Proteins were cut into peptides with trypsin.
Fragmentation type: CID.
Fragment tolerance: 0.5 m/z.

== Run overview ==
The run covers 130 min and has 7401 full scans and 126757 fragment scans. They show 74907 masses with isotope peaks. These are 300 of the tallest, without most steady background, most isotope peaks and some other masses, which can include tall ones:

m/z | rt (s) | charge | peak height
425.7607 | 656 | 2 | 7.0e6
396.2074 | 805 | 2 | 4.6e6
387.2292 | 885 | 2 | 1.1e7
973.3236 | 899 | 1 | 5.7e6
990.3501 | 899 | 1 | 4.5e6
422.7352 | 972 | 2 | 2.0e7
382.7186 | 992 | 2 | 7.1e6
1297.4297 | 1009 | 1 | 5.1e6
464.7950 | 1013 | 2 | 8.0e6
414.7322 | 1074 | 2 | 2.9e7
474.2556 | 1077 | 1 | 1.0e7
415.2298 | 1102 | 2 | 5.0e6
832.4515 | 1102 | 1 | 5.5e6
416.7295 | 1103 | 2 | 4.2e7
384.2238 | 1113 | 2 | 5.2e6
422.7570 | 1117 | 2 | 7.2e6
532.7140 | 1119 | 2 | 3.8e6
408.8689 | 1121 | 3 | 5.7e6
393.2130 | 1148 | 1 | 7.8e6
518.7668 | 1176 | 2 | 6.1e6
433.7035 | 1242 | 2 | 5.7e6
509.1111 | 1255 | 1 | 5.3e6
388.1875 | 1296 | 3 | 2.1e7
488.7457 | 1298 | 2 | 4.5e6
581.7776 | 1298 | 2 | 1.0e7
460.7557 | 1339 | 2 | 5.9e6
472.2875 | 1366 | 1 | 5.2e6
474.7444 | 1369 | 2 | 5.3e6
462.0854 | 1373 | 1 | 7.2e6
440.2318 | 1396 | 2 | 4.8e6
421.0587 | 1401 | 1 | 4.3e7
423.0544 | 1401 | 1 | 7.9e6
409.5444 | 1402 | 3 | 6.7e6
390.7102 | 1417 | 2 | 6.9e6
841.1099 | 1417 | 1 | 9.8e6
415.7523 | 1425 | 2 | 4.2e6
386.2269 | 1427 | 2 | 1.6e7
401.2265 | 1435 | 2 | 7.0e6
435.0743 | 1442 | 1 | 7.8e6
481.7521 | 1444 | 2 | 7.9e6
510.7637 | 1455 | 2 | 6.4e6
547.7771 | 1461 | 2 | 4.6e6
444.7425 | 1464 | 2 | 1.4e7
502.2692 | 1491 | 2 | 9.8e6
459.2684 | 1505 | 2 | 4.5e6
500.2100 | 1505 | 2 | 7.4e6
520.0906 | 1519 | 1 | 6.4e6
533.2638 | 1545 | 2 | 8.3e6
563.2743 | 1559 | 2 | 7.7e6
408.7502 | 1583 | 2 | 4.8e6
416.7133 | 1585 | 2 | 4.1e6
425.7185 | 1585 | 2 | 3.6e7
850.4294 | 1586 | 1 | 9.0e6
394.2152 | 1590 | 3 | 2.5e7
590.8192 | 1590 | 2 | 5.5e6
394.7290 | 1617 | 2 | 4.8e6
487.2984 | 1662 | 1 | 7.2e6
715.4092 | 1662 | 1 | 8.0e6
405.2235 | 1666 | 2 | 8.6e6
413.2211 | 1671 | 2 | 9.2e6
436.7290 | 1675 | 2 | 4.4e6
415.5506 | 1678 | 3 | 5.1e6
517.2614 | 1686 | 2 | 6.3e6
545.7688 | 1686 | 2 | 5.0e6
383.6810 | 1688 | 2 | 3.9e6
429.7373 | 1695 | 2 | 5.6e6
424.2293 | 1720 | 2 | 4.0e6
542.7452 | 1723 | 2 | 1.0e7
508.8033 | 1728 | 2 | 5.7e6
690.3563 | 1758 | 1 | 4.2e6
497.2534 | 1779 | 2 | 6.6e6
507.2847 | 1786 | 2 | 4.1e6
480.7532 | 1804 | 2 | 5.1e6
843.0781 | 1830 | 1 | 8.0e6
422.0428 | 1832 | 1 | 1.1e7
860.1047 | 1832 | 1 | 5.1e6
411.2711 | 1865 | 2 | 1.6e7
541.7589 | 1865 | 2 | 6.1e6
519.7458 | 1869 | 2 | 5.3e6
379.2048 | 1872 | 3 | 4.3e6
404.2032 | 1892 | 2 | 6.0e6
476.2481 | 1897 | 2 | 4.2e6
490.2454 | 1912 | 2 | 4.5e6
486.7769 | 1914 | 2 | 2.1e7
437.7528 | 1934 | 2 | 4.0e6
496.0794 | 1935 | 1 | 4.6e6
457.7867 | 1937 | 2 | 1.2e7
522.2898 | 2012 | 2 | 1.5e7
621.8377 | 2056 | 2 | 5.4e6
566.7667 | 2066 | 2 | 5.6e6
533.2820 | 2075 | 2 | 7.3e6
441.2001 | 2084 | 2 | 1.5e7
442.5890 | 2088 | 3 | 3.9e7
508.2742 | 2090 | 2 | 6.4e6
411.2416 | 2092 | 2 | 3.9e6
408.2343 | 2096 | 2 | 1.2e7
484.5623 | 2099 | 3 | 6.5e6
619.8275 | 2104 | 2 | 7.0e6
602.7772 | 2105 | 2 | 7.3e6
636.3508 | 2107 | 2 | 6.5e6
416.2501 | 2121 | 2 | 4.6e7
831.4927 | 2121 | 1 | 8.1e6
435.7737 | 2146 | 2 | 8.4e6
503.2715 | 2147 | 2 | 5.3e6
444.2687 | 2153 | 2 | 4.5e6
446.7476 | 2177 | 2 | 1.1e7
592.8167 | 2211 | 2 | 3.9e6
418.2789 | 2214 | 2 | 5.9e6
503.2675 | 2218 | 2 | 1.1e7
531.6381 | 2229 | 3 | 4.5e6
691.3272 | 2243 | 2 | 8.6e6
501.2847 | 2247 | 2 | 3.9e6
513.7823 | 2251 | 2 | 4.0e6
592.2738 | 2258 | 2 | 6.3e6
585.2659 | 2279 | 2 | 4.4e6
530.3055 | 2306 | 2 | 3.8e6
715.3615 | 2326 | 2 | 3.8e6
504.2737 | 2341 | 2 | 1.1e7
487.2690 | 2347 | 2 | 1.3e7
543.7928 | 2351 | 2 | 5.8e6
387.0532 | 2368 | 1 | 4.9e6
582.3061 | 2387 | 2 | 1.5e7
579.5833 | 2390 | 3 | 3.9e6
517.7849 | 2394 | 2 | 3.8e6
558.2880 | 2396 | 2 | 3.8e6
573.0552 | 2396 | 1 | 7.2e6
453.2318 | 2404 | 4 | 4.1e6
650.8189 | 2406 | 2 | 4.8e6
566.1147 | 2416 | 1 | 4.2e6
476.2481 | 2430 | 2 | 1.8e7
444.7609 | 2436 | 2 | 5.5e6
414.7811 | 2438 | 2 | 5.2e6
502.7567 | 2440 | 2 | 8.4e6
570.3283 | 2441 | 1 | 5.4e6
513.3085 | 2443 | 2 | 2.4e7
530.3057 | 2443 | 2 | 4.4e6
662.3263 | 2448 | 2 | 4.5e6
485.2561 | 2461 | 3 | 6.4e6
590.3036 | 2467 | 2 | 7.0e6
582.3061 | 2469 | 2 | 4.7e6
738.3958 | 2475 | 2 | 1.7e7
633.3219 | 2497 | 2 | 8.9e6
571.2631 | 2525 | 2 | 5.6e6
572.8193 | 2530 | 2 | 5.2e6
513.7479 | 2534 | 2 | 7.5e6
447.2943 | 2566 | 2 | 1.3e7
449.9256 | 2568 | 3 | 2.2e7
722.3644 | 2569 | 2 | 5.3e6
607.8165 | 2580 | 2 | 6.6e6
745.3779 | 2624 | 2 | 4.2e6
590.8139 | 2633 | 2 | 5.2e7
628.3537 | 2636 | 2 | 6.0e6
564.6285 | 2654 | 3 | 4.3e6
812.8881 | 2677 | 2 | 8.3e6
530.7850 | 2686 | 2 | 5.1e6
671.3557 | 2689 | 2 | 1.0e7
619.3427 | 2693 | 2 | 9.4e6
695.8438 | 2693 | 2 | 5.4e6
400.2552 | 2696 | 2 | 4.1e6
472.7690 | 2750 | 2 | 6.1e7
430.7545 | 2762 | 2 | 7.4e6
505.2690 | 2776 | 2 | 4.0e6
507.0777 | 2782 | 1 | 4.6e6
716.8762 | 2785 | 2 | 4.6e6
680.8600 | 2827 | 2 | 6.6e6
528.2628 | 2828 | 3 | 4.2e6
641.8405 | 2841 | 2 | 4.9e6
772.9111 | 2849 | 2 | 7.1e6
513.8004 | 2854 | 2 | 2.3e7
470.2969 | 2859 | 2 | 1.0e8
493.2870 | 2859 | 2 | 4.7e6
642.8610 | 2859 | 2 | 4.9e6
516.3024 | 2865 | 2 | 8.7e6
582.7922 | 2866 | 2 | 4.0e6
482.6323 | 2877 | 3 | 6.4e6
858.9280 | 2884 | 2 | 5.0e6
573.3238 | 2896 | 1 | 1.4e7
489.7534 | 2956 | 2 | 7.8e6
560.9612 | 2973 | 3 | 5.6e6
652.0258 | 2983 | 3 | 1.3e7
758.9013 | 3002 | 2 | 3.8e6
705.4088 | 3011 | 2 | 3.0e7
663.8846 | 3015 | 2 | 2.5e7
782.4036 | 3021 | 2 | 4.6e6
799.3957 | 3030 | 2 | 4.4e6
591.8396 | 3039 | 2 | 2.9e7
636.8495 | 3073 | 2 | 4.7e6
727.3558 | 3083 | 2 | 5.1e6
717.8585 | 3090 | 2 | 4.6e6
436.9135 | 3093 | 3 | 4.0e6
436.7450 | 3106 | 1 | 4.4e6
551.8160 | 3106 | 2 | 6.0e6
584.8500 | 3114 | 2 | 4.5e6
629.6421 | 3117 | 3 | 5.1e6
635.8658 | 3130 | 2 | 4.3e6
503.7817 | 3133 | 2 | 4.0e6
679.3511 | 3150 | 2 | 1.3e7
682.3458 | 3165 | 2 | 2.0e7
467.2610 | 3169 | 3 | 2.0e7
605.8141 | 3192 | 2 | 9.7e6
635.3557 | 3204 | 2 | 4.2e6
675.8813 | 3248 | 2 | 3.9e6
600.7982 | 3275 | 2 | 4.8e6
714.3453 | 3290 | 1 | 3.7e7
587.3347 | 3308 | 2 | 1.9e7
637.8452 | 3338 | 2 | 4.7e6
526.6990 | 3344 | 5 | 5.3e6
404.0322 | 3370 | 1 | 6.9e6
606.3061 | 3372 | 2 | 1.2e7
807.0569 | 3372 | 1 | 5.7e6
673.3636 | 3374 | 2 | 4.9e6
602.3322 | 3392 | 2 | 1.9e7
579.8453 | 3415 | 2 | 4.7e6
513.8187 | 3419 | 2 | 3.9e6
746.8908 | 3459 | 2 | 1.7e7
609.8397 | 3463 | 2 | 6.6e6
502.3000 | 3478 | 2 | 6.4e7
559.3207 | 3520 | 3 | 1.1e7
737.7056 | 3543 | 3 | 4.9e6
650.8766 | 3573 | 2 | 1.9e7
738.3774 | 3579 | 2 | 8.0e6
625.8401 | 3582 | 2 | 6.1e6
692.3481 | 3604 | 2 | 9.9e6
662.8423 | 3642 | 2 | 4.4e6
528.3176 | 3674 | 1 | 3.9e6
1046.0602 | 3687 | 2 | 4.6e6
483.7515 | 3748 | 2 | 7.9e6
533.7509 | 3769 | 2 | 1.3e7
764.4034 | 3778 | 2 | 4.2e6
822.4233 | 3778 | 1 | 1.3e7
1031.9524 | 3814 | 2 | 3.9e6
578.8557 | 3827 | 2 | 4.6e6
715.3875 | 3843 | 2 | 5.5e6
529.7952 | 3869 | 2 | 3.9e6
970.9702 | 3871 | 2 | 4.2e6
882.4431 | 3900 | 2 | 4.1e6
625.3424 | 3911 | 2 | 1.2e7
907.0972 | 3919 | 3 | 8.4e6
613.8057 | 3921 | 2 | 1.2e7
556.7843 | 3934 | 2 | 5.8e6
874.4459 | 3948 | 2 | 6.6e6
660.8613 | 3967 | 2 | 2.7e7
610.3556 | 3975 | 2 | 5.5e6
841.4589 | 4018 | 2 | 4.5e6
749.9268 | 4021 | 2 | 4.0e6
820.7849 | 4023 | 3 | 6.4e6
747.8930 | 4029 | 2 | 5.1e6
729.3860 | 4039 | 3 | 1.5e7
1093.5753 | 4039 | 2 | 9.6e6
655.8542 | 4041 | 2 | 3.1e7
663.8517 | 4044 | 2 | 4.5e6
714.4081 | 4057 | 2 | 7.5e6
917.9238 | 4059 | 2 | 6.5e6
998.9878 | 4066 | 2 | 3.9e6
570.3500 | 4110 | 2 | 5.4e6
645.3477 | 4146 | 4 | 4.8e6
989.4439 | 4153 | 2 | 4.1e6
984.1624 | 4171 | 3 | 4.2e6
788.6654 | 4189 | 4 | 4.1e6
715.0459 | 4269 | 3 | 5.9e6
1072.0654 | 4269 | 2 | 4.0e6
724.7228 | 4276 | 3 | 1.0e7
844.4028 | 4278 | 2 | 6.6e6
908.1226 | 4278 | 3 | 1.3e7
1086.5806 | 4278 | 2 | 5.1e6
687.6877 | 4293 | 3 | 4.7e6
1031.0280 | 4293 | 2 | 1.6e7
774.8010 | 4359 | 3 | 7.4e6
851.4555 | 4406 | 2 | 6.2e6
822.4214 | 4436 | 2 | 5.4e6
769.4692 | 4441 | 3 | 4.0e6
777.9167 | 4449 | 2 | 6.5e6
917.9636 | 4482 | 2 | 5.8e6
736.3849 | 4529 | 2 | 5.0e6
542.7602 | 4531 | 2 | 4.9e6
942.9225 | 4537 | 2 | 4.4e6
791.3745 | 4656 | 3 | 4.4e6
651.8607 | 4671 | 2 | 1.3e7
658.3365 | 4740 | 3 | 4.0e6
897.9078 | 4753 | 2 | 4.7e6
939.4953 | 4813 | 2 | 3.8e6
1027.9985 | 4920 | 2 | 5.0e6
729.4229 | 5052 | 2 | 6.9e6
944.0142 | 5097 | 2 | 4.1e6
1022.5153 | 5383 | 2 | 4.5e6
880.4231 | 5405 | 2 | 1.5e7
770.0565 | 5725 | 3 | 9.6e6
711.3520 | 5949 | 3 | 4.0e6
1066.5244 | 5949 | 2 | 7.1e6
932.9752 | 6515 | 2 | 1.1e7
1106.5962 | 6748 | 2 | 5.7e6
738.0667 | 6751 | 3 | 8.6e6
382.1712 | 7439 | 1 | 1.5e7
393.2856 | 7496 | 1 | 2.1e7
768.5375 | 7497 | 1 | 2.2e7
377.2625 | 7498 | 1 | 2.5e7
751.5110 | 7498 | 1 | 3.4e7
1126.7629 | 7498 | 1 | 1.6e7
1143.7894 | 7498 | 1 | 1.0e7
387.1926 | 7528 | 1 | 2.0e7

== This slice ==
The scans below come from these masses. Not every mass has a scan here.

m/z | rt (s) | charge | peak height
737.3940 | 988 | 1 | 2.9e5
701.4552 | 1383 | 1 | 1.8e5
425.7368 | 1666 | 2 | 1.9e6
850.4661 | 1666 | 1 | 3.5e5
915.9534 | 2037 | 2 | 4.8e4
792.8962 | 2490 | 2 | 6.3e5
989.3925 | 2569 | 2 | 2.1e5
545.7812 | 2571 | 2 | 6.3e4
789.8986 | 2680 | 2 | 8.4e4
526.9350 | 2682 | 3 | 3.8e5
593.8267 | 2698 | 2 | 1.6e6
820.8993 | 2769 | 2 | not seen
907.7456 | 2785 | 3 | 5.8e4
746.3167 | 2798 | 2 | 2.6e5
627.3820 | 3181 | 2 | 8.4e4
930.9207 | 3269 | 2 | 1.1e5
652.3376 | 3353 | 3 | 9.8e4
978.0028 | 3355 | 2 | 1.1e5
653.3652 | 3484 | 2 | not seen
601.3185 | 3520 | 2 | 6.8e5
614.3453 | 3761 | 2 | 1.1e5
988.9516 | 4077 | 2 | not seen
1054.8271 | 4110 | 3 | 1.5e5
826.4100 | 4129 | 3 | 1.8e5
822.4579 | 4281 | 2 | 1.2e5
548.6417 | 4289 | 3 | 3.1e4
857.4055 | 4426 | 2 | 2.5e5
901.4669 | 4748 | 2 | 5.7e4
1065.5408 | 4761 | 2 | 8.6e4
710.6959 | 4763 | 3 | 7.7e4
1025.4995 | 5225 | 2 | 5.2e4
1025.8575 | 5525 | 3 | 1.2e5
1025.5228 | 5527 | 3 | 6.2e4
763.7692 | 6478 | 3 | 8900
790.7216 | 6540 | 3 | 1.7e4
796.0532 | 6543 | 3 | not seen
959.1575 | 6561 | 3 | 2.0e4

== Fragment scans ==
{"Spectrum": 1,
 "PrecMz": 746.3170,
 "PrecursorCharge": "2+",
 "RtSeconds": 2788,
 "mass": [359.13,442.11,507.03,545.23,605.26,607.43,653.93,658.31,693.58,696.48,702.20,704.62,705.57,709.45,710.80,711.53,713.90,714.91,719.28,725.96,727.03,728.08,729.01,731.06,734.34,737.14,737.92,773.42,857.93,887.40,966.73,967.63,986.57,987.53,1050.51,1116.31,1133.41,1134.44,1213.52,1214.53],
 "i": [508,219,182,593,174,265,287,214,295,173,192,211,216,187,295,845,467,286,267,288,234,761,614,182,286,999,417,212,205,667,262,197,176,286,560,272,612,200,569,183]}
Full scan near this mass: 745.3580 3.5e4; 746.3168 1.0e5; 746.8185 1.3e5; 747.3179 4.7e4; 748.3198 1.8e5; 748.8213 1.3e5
Interpretation: YDYYNDLGEPDK
Conf.: 99%
Peak identities: 359.13 -> y3+, 442.11 -> b3+, 545.23 -> y5+, 605.26 -> b4+, 607.43 -> y10++, 658.31 -> y6+, 702.20 -> b5-NH3+, 719.28 -> b5+, 737.14 -> p-H2O++, 773.42 -> y7+, 887.40 -> y8+, 1050.51 -> y9+, 1116.31 -> b9-NH3+, 1133.41 -> b9+, 1134.44 -> b9+ isotope, 1213.52 -> y10+, 1214.53 -> y10+ isotope

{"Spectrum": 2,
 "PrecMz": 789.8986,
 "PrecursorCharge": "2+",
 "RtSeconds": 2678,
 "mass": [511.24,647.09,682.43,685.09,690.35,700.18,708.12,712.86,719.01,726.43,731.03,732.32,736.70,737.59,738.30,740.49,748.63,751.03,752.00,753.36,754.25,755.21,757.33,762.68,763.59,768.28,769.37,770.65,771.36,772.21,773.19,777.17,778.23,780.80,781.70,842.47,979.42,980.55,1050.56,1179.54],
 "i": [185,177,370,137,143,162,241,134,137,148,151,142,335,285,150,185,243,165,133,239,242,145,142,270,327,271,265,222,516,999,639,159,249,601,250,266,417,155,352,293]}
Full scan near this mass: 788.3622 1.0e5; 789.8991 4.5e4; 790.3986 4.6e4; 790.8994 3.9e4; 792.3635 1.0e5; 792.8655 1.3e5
Interpretation: SQALEAHAASFATFK
Conf.: 99%
Peak identities: 511.24 -> b5-H2O+, 647.09 -> y12++, 682.43 -> y13++, 753.36 -> y7-H2O+, 771.36 -> y7+, 780.80 -> p-H2O++, 842.47 -> y8+, 979.42 -> y9+, 980.55 -> y9+ isotope, 1050.56 -> y10+, 1179.54 -> y11+

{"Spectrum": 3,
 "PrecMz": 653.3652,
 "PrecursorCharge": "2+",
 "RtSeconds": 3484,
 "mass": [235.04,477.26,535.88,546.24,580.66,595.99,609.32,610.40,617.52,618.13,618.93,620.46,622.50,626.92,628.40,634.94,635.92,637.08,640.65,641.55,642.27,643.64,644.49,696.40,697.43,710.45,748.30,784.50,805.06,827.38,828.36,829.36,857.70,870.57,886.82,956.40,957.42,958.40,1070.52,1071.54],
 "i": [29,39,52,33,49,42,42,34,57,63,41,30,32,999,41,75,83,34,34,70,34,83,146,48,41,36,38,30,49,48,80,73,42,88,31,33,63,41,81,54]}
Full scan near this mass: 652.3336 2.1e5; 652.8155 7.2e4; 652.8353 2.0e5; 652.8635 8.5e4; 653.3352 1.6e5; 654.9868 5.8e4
Interpretation: IGASFEQLAAVAK via the M+1 peak
Conf.: 50%
Peak identities: 643.64 -> p-H2O++, 828.36 -> b8-H2O+, 1070.52 -> b11-NH3+, 1071.54 -> b11-NH3+ isotope

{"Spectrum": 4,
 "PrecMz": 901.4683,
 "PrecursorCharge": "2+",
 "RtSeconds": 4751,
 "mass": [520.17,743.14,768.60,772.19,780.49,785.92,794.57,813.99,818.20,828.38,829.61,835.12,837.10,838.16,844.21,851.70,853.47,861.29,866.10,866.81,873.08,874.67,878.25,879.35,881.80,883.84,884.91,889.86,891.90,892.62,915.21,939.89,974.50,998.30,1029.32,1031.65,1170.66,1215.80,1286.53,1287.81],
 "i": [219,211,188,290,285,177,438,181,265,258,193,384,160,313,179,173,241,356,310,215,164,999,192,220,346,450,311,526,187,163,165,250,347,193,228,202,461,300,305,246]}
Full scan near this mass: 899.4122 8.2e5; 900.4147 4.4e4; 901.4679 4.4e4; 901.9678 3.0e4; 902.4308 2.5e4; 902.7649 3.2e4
Interpretation: SGAAAASAQIIDLLEDTR
Conf.: 90%
Peak identities: 520.17 -> y4+, 828.38 -> b10+, 861.29 -> y7+, 892.62 -> p-H2O++, 974.50 -> y8+, 1215.80 -> y10+, 1286.53 -> y11+

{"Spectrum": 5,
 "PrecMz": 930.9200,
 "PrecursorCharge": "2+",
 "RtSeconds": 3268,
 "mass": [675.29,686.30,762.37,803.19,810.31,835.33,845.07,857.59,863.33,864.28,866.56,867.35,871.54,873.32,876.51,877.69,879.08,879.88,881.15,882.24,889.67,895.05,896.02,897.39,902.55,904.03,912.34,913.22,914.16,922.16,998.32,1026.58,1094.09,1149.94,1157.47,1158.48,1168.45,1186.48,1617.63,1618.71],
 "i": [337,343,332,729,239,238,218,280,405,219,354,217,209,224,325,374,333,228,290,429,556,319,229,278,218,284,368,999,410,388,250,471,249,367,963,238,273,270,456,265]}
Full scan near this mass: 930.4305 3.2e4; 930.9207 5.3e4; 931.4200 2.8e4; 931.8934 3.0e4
Interpretation: TDIC[+57.0215]TIMYTSGTTGDPK
Conf.: 90%
Peak identities: 675.29 -> y7+, 686.30 -> b6-H2O+ or y13++, 762.37 -> y8+, 835.33 -> b7+, 863.33 -> y9+, 864.28 -> y9+ isotope, 871.54 -> y16-H2O++, 922.16 -> p-H2O++, 998.32 -> b8+, 1026.58 -> y10+, 1157.47 -> y11+, 1158.48 -> y11+ isotope, 1168.45 -> b10-H2O+, 1186.48 -> b10+, 1617.63 -> b15+, 1618.71 -> b15+ isotope

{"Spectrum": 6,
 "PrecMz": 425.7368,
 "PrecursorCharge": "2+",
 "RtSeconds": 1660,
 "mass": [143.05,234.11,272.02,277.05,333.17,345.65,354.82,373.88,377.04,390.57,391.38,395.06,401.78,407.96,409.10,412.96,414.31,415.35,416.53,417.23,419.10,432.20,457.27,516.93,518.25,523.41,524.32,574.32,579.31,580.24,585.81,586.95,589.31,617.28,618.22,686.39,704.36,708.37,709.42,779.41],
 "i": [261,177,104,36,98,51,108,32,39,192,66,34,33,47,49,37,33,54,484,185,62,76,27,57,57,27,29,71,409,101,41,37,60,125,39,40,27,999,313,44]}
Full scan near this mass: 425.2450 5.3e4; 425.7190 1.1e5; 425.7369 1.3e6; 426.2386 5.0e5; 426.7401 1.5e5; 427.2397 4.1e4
Interpretation: AAEFVVSK
Conf.: 99%
Peak identities: 143.05 -> b2+, 234.11 -> y2+, 272.02 -> b3+, 333.17 -> y3+, 354.82 -> y6++, 390.57 -> y7++, 414.31 -> y4-H2O+, 416.53 -> p-H2O++, 419.10 -> b4+, 432.20 -> y4+, 518.25 -> b5+, 579.31 -> y5+, 580.24 -> y5+ isotope, 589.31 -> a6+, 617.28 -> b6+, 618.22 -> b6+ isotope, 686.39 -> b7-H2O+, 704.36 -> b7+, 708.37 -> y6+, 709.42 -> y6+ isotope, 779.41 -> y7+

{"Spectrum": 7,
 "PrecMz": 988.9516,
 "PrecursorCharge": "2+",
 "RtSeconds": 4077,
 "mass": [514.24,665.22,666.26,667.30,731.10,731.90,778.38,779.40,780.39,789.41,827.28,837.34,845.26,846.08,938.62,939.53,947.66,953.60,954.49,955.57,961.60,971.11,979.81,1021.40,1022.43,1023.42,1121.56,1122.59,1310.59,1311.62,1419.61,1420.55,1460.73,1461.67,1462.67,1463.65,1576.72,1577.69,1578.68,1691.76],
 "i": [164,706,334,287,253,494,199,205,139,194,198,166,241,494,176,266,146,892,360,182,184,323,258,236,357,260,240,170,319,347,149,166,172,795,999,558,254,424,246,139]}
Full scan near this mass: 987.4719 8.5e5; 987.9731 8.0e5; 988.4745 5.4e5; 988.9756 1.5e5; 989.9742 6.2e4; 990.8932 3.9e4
Interpretation: TGLWVGDC[+57.0215]FIYNNSSSR via the M+1 peak
Conf.: 40%
Other possibilities: SAKDLHSNWTGPPC[+57.0215]HGGR, 25%
Peak identities (first sequence): 827.28 -> y7+, 1121.56 -> a10+, 1419.61 -> y12+, 1420.55 -> y12+ isotope

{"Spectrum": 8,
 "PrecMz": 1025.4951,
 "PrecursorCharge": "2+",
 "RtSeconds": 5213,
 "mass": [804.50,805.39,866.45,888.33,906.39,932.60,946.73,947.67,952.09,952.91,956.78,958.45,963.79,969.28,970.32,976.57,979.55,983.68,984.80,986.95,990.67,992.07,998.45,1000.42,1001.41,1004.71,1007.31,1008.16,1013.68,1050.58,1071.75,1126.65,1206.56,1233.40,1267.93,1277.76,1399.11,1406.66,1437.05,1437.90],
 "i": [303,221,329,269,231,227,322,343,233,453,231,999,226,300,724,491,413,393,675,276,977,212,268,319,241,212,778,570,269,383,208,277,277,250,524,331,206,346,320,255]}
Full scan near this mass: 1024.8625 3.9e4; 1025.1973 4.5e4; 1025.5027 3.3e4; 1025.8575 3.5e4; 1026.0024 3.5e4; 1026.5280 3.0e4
Interpretation: ASC[+57.0215]PDLENIAGSLVAETFR
Conf.: 50%
Peak identities: 866.45 -> y16++, 946.73 -> y17++, 979.55 -> y9+, 1000.42 -> b9+, 1001.41 -> b9+ isotope, 1050.58 -> y10+, 1277.76 -> y12+, 1406.66 -> y13+

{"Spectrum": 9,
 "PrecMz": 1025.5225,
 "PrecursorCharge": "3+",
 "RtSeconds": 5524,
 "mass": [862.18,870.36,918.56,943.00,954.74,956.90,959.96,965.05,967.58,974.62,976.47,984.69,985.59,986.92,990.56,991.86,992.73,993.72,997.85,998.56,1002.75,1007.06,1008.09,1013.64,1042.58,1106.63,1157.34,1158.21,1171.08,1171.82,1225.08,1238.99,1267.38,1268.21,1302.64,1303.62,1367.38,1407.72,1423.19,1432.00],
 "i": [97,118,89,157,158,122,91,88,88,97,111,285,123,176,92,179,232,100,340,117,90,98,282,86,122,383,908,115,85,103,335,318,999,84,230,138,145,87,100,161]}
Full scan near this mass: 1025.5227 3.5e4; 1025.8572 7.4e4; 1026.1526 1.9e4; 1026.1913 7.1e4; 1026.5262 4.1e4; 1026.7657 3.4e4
Interpretation: VLEEAGYTQDSTLALEDFVTIIDHPGLK
Conf.: 85%
Peak identities: 918.56 -> b17++, 1042.58 -> y19++, 1106.63 -> y20++ or b10+, 1157.34 -> y21++, 1238.99 -> y22++, 1267.38 -> y23++, 1302.64 -> y24++, 1367.38 -> y25++, 1407.72 -> b13+, 1432.00 -> y26++

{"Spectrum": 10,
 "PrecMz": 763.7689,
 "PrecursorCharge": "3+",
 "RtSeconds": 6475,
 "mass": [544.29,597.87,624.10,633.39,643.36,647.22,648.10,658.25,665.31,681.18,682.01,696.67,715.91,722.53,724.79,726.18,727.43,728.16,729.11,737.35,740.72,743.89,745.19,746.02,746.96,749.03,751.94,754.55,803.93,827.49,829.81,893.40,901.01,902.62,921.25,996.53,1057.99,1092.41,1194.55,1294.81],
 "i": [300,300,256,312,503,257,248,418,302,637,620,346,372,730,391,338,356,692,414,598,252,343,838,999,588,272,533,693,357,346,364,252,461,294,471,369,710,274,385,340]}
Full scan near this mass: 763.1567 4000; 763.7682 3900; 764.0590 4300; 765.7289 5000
Interpretation: VDAWWPLLAAAVPAIVAGQAIR via the M+1 peak
Conf.: 45%
Peak identities: 544.29 -> y5+, 597.87 -> b11++, 647.22 -> b12++, 658.25 -> b5+, 722.53 -> b14-H2O++, 827.49 -> y8+, 1057.99 -> b21++, 1194.55 -> b11+

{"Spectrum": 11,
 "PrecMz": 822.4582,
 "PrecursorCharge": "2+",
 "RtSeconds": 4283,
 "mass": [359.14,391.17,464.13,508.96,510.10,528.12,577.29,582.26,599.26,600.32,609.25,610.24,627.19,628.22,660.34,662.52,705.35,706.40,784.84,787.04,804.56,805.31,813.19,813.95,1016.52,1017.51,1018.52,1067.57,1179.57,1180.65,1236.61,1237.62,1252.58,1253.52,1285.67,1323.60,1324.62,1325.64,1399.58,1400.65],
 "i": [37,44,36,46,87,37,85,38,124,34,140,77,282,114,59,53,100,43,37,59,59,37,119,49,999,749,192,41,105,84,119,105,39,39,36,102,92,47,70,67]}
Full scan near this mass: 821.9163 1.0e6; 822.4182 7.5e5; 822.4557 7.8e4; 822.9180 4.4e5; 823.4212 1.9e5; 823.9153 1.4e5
Interpretation: ATVQIVDLQVFASPR
Conf.: 80%
Other possibilities: ATVQIDVLQVFASPR, 10%
Peak identities (first sequence): 359.14 -> y3+, 577.29 -> y5+, 787.04 -> y14++, 804.56 -> y7+, 813.19 -> p-H2O++, 1067.57 -> b10+, 1285.67 -> b12+

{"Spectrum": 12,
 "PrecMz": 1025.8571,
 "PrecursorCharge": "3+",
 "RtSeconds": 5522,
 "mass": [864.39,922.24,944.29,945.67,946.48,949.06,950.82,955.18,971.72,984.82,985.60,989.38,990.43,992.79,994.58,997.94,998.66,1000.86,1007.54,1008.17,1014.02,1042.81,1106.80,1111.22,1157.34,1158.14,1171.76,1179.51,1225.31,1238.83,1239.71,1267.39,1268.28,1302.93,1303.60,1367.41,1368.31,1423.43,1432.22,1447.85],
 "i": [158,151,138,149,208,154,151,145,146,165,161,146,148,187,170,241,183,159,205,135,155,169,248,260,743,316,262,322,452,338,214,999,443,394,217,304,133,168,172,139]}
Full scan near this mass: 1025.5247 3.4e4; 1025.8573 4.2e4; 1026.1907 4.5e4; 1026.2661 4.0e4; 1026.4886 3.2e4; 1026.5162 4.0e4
Interpretation: VLEEAGYTQDSTLALEDFVTIIDHPGLK via the M+1 peak
Conf.: 85%
Peak identities: 992.79 -> y27+++, 1042.81 -> y19++, 1106.80 -> y20++, 1157.34 -> y21++, 1238.83 -> y22++, 1267.39 -> y23++, 1302.93 -> y24++, 1367.41 -> y25++

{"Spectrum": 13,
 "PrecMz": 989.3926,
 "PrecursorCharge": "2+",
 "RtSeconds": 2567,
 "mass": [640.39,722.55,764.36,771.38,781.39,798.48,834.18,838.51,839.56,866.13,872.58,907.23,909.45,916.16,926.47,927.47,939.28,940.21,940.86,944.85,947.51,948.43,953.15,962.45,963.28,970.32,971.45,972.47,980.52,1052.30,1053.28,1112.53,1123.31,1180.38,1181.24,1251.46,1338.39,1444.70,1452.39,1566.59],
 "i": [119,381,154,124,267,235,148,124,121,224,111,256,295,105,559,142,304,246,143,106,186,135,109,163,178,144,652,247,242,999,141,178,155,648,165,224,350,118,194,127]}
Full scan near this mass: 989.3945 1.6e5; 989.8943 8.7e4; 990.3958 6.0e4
Interpretation: LNALNNSAGAADDDEEDDE
Conf.: 90%
Peak identities: 640.39 -> b6+, 781.39 -> b8-NH3+, 798.48 -> b8+, 866.13 -> y7+, 909.45 -> b10-NH3+, 926.47 -> b10+, 927.47 -> b10+ isotope, 963.28 -> y8-H2O+, 1052.30 -> y9+, 1053.28 -> y9+ isotope, 1112.53 -> b12+, 1123.31 -> y10+, 1180.38 -> y11+, 1181.24 -> y11+ isotope, 1251.46 -> y12+, 1338.39 -> y13+, 1452.39 -> y14+, 1566.59 -> y15+

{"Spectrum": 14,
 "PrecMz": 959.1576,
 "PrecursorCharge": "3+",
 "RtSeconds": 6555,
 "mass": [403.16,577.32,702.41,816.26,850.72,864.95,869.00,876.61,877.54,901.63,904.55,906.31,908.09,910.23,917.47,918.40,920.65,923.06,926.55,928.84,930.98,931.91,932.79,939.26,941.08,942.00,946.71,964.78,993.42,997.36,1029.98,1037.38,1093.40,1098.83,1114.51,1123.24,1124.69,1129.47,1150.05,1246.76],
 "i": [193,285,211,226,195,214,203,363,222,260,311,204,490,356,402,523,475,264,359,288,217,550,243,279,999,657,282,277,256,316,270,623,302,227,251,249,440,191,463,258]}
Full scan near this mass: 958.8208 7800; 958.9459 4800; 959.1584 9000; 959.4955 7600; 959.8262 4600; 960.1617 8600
Interpretation: DVTAQIVYATIAGDIVMAAAYSHELPR
Conf.: 35%
Peak identities: 816.26 -> b16++, 901.63 -> y7+, 917.47 -> b18++, 993.42 -> y19++, 1114.51 -> y10+, 1124.69 -> y21++, 1246.76 -> b12+

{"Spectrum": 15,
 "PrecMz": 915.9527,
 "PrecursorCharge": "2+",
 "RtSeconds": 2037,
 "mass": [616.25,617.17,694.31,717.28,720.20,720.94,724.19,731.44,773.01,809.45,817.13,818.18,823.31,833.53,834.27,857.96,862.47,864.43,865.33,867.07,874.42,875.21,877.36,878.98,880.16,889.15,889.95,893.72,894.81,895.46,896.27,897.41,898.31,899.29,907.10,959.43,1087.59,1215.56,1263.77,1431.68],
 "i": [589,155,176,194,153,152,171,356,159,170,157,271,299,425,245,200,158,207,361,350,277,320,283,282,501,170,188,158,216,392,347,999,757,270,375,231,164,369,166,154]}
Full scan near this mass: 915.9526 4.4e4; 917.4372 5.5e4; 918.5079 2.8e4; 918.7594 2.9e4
Interpretation: NATLTNEKEVDAC[+57.0215]PIR
Conf.: 99%
Peak identities: 616.25 -> y5+, 617.17 -> y5+ isotope, 731.44 -> y6+, 773.01 -> y13++, 823.31 -> y14++, 907.10 -> p-H2O++, 959.43 -> y8+, 1087.59 -> y9+, 1215.56 -> b11+, 1431.68 -> y12+

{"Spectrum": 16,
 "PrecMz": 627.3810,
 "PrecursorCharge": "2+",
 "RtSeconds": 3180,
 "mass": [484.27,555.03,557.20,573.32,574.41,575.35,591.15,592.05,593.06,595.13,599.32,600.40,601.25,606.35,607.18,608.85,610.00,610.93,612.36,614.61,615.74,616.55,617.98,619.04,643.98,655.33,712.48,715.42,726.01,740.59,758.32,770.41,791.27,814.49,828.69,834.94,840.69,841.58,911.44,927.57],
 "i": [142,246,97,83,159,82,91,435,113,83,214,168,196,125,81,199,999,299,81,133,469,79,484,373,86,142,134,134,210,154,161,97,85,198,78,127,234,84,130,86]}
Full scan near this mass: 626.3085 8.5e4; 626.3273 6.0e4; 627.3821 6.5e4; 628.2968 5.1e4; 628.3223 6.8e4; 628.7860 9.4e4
Interpretation: APSALVQTVVLR
Conf.: 90%
Peak identities: 592.05 -> y11++, 617.98 -> p-H2O++, 715.42 -> y6+, 814.49 -> y7+, 927.57 -> y8+

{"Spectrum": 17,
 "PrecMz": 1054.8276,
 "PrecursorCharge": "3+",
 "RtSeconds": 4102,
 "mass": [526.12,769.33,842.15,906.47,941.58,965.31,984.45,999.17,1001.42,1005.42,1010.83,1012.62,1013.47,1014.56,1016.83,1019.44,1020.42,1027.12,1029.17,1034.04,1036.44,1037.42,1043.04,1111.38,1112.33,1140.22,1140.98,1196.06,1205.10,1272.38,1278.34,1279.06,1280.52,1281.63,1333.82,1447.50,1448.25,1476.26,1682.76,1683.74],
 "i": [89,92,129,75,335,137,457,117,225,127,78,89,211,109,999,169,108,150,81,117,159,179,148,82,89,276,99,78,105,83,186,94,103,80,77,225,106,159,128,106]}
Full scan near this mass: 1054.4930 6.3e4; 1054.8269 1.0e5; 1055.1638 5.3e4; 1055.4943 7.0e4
Interpretation: NPGPLQFEGPGADAKPISLC[+57.0215]VEDQDYMGR via the M+1 peak
Conf.: 99%
Peak identities: 526.12 -> y4+, 769.33 -> y6+, 842.15 -> y14++, 941.58 -> y16++, 965.31 -> y26+++, 984.45 -> y27+++, 999.17 -> y17++, 1013.47 -> y8+, 1014.56 -> y8+ isotope, 1016.83 -> y28+++ or b20-H2O++, 1019.44 -> b10-H2O+, 1020.42 -> b10-H2O+ isotope, 1037.42 -> b10+, 1111.38 -> y20++, 1112.33 -> y9+, 1140.22 -> y21++, 1272.38 -> y10+, 1278.34 -> y23++, 1280.52 -> b13+, 1281.63 -> b13+ isotope, 1447.50 -> y26++, 1682.76 -> y14+, 1683.74 -> y14+ isotope

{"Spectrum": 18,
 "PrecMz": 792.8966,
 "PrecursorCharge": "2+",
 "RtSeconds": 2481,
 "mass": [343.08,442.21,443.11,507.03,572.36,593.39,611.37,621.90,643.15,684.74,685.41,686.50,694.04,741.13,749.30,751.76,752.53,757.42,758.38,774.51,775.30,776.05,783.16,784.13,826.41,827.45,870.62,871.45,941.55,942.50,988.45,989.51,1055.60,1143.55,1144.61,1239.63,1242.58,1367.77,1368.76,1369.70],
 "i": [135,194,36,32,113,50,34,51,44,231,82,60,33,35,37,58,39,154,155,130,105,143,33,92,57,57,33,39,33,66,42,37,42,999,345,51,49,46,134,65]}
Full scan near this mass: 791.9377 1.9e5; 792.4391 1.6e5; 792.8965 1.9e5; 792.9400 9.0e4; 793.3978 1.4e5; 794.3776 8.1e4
Interpretation: NVEVPGGGTNAEELAK
Conf.: 90%
Peak identities: 343.08 -> b3+, 442.21 -> b4+, 443.11 -> b4+ isotope, 572.36 -> y12++ or y5-NH3+, 621.90 -> y13++, 757.42 -> y7-NH3+, 774.51 -> y7+, 784.13 -> p-H2O++, 1143.55 -> y12+, 1144.61 -> y12+ isotope, 1242.58 -> y13+, 1367.77 -> b14+

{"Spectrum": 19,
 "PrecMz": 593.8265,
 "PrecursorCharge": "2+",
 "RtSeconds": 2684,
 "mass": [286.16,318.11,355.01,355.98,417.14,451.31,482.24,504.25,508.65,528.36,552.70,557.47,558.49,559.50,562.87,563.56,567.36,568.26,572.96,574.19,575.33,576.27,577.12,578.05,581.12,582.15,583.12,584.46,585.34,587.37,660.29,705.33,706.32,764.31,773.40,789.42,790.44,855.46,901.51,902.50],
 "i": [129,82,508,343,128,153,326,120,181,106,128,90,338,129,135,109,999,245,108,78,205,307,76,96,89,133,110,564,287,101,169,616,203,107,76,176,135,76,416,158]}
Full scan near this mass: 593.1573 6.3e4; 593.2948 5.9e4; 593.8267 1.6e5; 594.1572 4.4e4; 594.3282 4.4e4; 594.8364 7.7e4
Interpretation: LGDPVPLYANK
Conf.: 90%
Peak identities: 286.16 -> b3+, 451.31 -> y8++, 482.24 -> b5+, 584.46 -> p-H2O++, 705.33 -> y6+, 706.32 -> y6+ isotope, 855.46 -> b8+, 901.51 -> y8+, 902.50 -> y8+ isotope

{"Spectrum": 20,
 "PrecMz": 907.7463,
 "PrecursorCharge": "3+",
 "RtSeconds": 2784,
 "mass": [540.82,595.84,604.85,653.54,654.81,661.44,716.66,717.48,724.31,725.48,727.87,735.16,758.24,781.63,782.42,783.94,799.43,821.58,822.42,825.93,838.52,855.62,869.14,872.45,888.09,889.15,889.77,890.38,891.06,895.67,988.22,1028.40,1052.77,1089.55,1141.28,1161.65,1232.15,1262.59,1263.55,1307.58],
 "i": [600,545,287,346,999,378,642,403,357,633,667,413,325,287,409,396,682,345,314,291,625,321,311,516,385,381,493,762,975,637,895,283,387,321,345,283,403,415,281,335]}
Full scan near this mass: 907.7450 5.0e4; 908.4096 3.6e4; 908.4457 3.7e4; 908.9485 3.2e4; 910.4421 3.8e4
Interpretation: EEDDEEGQNLLQIQPGHESNPSQK
Conf.: 90%
Peak identities: 604.85 -> y11++, 661.44 -> y12++, 725.48 -> y13++, 781.63 -> y14++, 821.58 -> b14++, 838.52 -> y15++, 895.67 -> y16++, 988.22 -> y18++, 1028.40 -> b9-H2O+, 1052.77 -> y19++, 1232.15 -> y22++

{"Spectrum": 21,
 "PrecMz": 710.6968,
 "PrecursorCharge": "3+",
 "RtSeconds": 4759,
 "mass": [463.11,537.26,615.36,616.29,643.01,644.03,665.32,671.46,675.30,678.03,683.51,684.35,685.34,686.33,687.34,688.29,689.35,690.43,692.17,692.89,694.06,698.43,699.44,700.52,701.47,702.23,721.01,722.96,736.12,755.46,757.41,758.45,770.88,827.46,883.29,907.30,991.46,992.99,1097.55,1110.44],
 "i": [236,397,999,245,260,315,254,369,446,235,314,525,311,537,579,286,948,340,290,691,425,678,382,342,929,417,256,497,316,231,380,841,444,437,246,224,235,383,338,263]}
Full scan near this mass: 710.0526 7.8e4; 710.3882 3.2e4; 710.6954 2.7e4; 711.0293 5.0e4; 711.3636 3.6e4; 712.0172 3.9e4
Interpretation: GFLSSDTYIIFEAAPNSGIK
Conf.: 90%
Peak identities: 615.36 -> y6+, 616.29 -> y6+ isotope, 686.33 -> y7+, 687.34 -> b12++, 722.96 -> b13++, 757.41 -> y8+, 758.45 -> b14++, 907.30 -> y17++ or b17++, 1097.55 -> b10+

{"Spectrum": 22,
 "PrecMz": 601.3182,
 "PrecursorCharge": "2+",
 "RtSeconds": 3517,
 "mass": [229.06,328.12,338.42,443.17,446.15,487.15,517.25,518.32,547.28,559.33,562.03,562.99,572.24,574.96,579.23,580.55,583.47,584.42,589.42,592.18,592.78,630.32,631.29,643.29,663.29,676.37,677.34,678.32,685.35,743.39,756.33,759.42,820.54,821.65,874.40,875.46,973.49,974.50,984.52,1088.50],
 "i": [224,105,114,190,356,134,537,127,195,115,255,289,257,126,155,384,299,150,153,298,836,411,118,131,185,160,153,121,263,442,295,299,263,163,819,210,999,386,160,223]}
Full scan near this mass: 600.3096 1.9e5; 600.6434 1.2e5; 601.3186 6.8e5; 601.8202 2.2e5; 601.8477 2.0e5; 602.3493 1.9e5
Interpretation: IDVDELAEVAK
Conf.: 99%
Peak identities: 229.06 -> b2+, 328.12 -> b3+, 443.17 -> b4+, 446.15 -> y4+, 487.15 -> y9++, 517.25 -> y5+, 518.32 -> y5+ isotope, 572.24 -> b5+, 592.18 -> p-H2O++, 630.32 -> y6+, 631.29 -> y6+ isotope, 685.35 -> b6+, 756.33 -> b7+, 759.42 -> y7+, 874.40 -> y8+, 875.46 -> y8+ isotope, 973.49 -> y9+, 974.50 -> y9+ isotope, 984.52 -> b9+, 1088.50 -> y10+

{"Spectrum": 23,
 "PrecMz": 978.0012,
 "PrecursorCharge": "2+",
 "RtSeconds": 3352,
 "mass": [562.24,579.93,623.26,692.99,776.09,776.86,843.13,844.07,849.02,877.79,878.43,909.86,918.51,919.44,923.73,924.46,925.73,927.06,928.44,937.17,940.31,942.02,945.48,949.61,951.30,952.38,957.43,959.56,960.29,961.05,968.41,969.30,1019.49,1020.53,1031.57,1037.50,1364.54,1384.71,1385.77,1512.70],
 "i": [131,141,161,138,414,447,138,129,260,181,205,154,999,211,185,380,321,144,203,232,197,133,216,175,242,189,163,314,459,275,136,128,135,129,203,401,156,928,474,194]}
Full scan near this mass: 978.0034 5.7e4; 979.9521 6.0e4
Interpretation: AQGSVQPQQLPQFEEIR
Conf.: 99%
Peak identities: 692.99 -> y11++, 878.43 -> y15++, 918.51 -> y7+, 919.44 -> y7+ isotope, 924.46 -> b9+, 1019.49 -> b10-H2O+, 1031.57 -> y8+, 1037.50 -> b10+, 1384.71 -> y11+, 1385.77 -> y11+ isotope, 1512.70 -> y12+

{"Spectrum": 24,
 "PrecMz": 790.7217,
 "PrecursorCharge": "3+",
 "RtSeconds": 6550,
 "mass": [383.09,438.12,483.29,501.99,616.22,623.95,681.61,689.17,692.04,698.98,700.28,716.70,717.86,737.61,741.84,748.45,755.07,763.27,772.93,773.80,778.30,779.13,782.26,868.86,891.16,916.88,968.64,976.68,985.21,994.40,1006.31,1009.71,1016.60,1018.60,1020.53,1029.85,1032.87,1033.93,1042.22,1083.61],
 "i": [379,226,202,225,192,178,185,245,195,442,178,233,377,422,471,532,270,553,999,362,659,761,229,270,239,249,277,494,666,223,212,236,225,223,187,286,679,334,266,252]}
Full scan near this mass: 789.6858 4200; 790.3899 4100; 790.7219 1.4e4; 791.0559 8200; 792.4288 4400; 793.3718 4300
Interpretation: DATIMTVIQTLMGGGGSFSSGGPGK via the M+1 peak
Conf.: 75%
Peak identities: 698.98 -> y16++, 763.27 -> y17++, 868.86 -> y19++, 891.16 -> b18++, 985.21 -> y21++, 994.40 -> y12+

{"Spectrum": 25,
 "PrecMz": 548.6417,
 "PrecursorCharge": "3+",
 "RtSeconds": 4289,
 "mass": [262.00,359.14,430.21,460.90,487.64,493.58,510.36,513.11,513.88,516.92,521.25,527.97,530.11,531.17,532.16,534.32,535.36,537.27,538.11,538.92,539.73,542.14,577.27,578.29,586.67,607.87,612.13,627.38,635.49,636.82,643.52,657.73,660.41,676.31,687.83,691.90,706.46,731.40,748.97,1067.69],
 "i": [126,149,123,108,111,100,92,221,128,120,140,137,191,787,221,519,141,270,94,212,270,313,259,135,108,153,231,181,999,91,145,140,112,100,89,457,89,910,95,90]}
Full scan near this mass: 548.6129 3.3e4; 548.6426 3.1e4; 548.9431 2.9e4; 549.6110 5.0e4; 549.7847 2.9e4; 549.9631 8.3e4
Interpretation: ATVQIVDLQVFASPR
Conf.: 90%
Peak identities: 359.14 -> y3+, 430.21 -> y4+, 513.11 -> b5+, 516.92 -> y9++, 534.32 -> b10++, 577.27 -> y5+, 607.87 -> b11++, 612.13 -> b6+, 643.52 -> b12++, 676.31 -> y6+, 1067.69 -> b10+

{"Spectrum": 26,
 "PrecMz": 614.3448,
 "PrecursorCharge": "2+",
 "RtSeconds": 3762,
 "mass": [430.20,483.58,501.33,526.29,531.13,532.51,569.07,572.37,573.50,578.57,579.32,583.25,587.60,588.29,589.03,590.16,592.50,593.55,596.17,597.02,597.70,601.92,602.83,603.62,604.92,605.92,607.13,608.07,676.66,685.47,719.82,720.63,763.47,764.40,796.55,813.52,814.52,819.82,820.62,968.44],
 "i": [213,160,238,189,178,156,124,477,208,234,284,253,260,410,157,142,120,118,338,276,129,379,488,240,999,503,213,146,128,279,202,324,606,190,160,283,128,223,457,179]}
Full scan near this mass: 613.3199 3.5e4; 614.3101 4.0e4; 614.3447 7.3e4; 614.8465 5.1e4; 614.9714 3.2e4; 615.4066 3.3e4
Interpretation: GGNWQLAAGLLK
Conf.: 99%
Peak identities: 430.20 -> y4+, 501.33 -> y5+, 526.29 -> b5-NH3+, 572.37 -> y6+, 573.50 -> y6+ isotope, 685.47 -> y7+, 813.52 -> y8+, 814.52 -> y8+ isotope, 968.44 -> b10+

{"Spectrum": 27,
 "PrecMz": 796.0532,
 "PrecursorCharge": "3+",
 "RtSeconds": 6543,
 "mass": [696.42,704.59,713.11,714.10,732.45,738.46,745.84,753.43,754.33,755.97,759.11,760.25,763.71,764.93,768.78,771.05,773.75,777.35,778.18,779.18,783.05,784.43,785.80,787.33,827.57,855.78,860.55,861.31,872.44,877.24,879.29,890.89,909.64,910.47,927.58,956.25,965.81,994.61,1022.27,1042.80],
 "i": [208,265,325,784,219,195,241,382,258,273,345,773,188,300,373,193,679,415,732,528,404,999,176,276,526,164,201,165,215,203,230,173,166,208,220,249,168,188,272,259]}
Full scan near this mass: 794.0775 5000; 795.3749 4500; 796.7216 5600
Interpretation: DATIMTVIQTLM[+15.9949]GGGGSFSSGGPGK via the M+1 peak
Conf.: 55%
Peak identities: 696.42 -> b13++, 732.45 -> b7+, 753.43 -> b15++, 771.05 -> y17++, 827.57 -> y18++, 877.24 -> y19++, 927.58 -> y20++, 994.61 -> y12+

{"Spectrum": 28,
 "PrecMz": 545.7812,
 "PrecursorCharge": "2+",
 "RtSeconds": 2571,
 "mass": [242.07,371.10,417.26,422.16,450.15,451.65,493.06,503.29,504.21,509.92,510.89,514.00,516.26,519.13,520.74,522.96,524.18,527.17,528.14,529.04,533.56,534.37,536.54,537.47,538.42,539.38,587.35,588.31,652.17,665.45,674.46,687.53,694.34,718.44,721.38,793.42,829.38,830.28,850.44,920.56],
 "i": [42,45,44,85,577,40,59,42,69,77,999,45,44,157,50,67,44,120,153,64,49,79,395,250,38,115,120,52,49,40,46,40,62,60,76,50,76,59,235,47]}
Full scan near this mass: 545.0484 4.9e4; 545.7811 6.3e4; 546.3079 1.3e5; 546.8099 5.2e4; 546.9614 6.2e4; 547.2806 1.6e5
Interpretation: IGSDMAVLER
Conf.: 99%
Peak identities: 417.26 -> y3+, 504.21 -> b5+, 516.26 -> y4+, 536.54 -> p-H2O++, 587.35 -> y5+, 588.31 -> y5+ isotope, 674.46 -> b7+, 718.44 -> y6+, 920.56 -> y8+

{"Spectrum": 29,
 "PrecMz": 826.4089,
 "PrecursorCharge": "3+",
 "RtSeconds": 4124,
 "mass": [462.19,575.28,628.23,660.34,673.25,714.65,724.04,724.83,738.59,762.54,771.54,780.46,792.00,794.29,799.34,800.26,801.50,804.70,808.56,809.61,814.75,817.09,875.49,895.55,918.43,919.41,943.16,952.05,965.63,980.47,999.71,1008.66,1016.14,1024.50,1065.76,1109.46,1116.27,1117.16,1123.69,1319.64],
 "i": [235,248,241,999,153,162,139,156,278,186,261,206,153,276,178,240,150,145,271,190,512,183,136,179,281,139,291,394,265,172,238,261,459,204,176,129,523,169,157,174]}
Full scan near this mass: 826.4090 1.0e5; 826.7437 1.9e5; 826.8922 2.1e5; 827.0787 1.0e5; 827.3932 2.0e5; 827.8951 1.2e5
Interpretation: VFTVTGNRPDEETIDDLIETGR
Conf.: 99%
Peak identities: 462.19 -> y4+, 575.28 -> y5+, 673.25 -> b12++, 724.04 -> b13++, 771.54 -> b14-H2O++, 780.46 -> b14++, 875.49 -> b8+, 895.55 -> b16++, 918.43 -> y8+, 919.41 -> y8+ isotope, 943.16 -> b17-H2O++, 952.05 -> b17++, 965.63 -> y17++, 999.71 -> b18-H2O++, 1008.66 -> b18++, 1016.14 -> y18++, 1065.76 -> y19++, 1116.27 -> y20++, 1123.69 -> b20++

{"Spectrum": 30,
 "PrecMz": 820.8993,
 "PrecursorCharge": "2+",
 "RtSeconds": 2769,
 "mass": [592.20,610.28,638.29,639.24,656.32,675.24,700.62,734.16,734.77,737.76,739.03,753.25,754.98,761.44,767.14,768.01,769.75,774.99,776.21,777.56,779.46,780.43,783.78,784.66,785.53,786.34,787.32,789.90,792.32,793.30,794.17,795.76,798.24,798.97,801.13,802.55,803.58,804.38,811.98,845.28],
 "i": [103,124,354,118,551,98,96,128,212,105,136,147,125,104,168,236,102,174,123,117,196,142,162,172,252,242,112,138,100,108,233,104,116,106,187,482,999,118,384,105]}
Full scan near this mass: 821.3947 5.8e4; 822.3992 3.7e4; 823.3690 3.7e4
Interpretation: AFFANSGTEANEAAIK
Conf.: 60%
Peak identities: 610.28 -> a6+, 638.29 -> b6+, 639.24 -> b6+ isotope, 811.98 -> p-H2O++

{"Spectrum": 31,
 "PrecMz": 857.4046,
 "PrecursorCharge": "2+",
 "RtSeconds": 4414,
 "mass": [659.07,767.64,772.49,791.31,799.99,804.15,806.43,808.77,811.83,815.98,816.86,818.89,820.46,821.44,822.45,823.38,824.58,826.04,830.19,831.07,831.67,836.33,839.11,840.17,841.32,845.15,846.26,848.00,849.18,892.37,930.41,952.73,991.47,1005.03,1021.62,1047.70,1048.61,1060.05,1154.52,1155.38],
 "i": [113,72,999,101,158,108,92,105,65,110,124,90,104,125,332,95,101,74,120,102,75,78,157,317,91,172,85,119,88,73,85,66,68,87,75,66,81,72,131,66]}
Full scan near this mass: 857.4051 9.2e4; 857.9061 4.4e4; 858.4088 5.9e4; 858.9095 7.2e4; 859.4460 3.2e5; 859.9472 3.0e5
Interpretation: GLPYEYVEEDLMAGK
Conf.: 90%
Peak identities: 772.49 -> y13++, 822.45 -> b7+, 823.38 -> b7+ isotope, 892.37 -> y8+, 991.47 -> y9+, 1154.52 -> y10+, 1155.38 -> y10+ isotope

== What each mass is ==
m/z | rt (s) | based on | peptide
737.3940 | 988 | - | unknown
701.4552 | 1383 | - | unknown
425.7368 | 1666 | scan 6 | AAEFVVSK
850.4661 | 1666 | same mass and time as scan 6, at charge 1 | AAEFVVSK
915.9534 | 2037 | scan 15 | NATLTNEKEVDAC[+57.0215]PIR
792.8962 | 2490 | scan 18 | NVEVPGGGTNAEELAK
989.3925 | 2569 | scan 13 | LNALNNSAGAADDDEEDDE
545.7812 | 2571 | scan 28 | IGSDMAVLER
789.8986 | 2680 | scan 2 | SQALEAHAASFATFK
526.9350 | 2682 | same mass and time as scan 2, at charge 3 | SQALEAHAASFATFK
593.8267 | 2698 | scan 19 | LGDPVPLYANK
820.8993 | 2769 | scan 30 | AFFANSGTEANEAAIK (uncertain)
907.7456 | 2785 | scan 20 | EEDDEEGQNLLQIQPGHESNPSQK
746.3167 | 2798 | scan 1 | YDYYNDLGEPDK
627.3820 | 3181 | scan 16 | APSALVQTVVLR
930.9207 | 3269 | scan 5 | TDIC[+57.0215]TIMYTSGTTGDPK
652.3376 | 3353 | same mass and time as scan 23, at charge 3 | AQGSVQPQQLPQFEEIR
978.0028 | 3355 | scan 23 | AQGSVQPQQLPQFEEIR
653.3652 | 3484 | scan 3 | IGASFEQLAAVAK via the M+1 peak (only a guess)
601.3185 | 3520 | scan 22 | IDVDELAEVAK
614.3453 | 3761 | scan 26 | GGNWQLAAGLLK
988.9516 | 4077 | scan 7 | TGLWVGDC[+57.0215]FIYNNSSSR via the M+1 peak (only a guess)
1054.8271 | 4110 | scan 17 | NPGPLQFEGPGADAKPISLC[+57.0215]VEDQDYMGR via the M+1 peak
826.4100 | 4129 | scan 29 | VFTVTGNRPDEETIDDLIETGR
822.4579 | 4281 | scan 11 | ATVQIVDLQVFASPR (uncertain)
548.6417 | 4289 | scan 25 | ATVQIVDLQVFASPR
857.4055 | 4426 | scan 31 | GLPYEYVEEDLMAGK
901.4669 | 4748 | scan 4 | SGAAAASAQIIDLLEDTR
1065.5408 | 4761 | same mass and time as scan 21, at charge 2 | GFLSSDTYIIFEAAPNSGIK
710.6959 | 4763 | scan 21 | GFLSSDTYIIFEAAPNSGIK
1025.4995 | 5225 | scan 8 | ASC[+57.0215]PDLENIAGSLVAETFR (uncertain)
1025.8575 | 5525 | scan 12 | VLEEAGYTQDSTLALEDFVTIIDHPGLK via the M+1 peak
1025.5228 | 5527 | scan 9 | VLEEAGYTQDSTLALEDFVTIIDHPGLK
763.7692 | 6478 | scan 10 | VDAWWPLLAAAVPAIVAGQAIR via the M+1 peak (only a guess)
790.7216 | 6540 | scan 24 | DATIMTVIQTLMGGGGSFSSGGPGK via the M+1 peak (uncertain)
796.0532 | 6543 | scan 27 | DATIMTVIQTLM[+15.9949]GGGGSFSSGGPGK via the M+1 peak (uncertain)
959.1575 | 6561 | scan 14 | DVTAQIVYATIAGDIVMAAAYSHELPR (only a guess)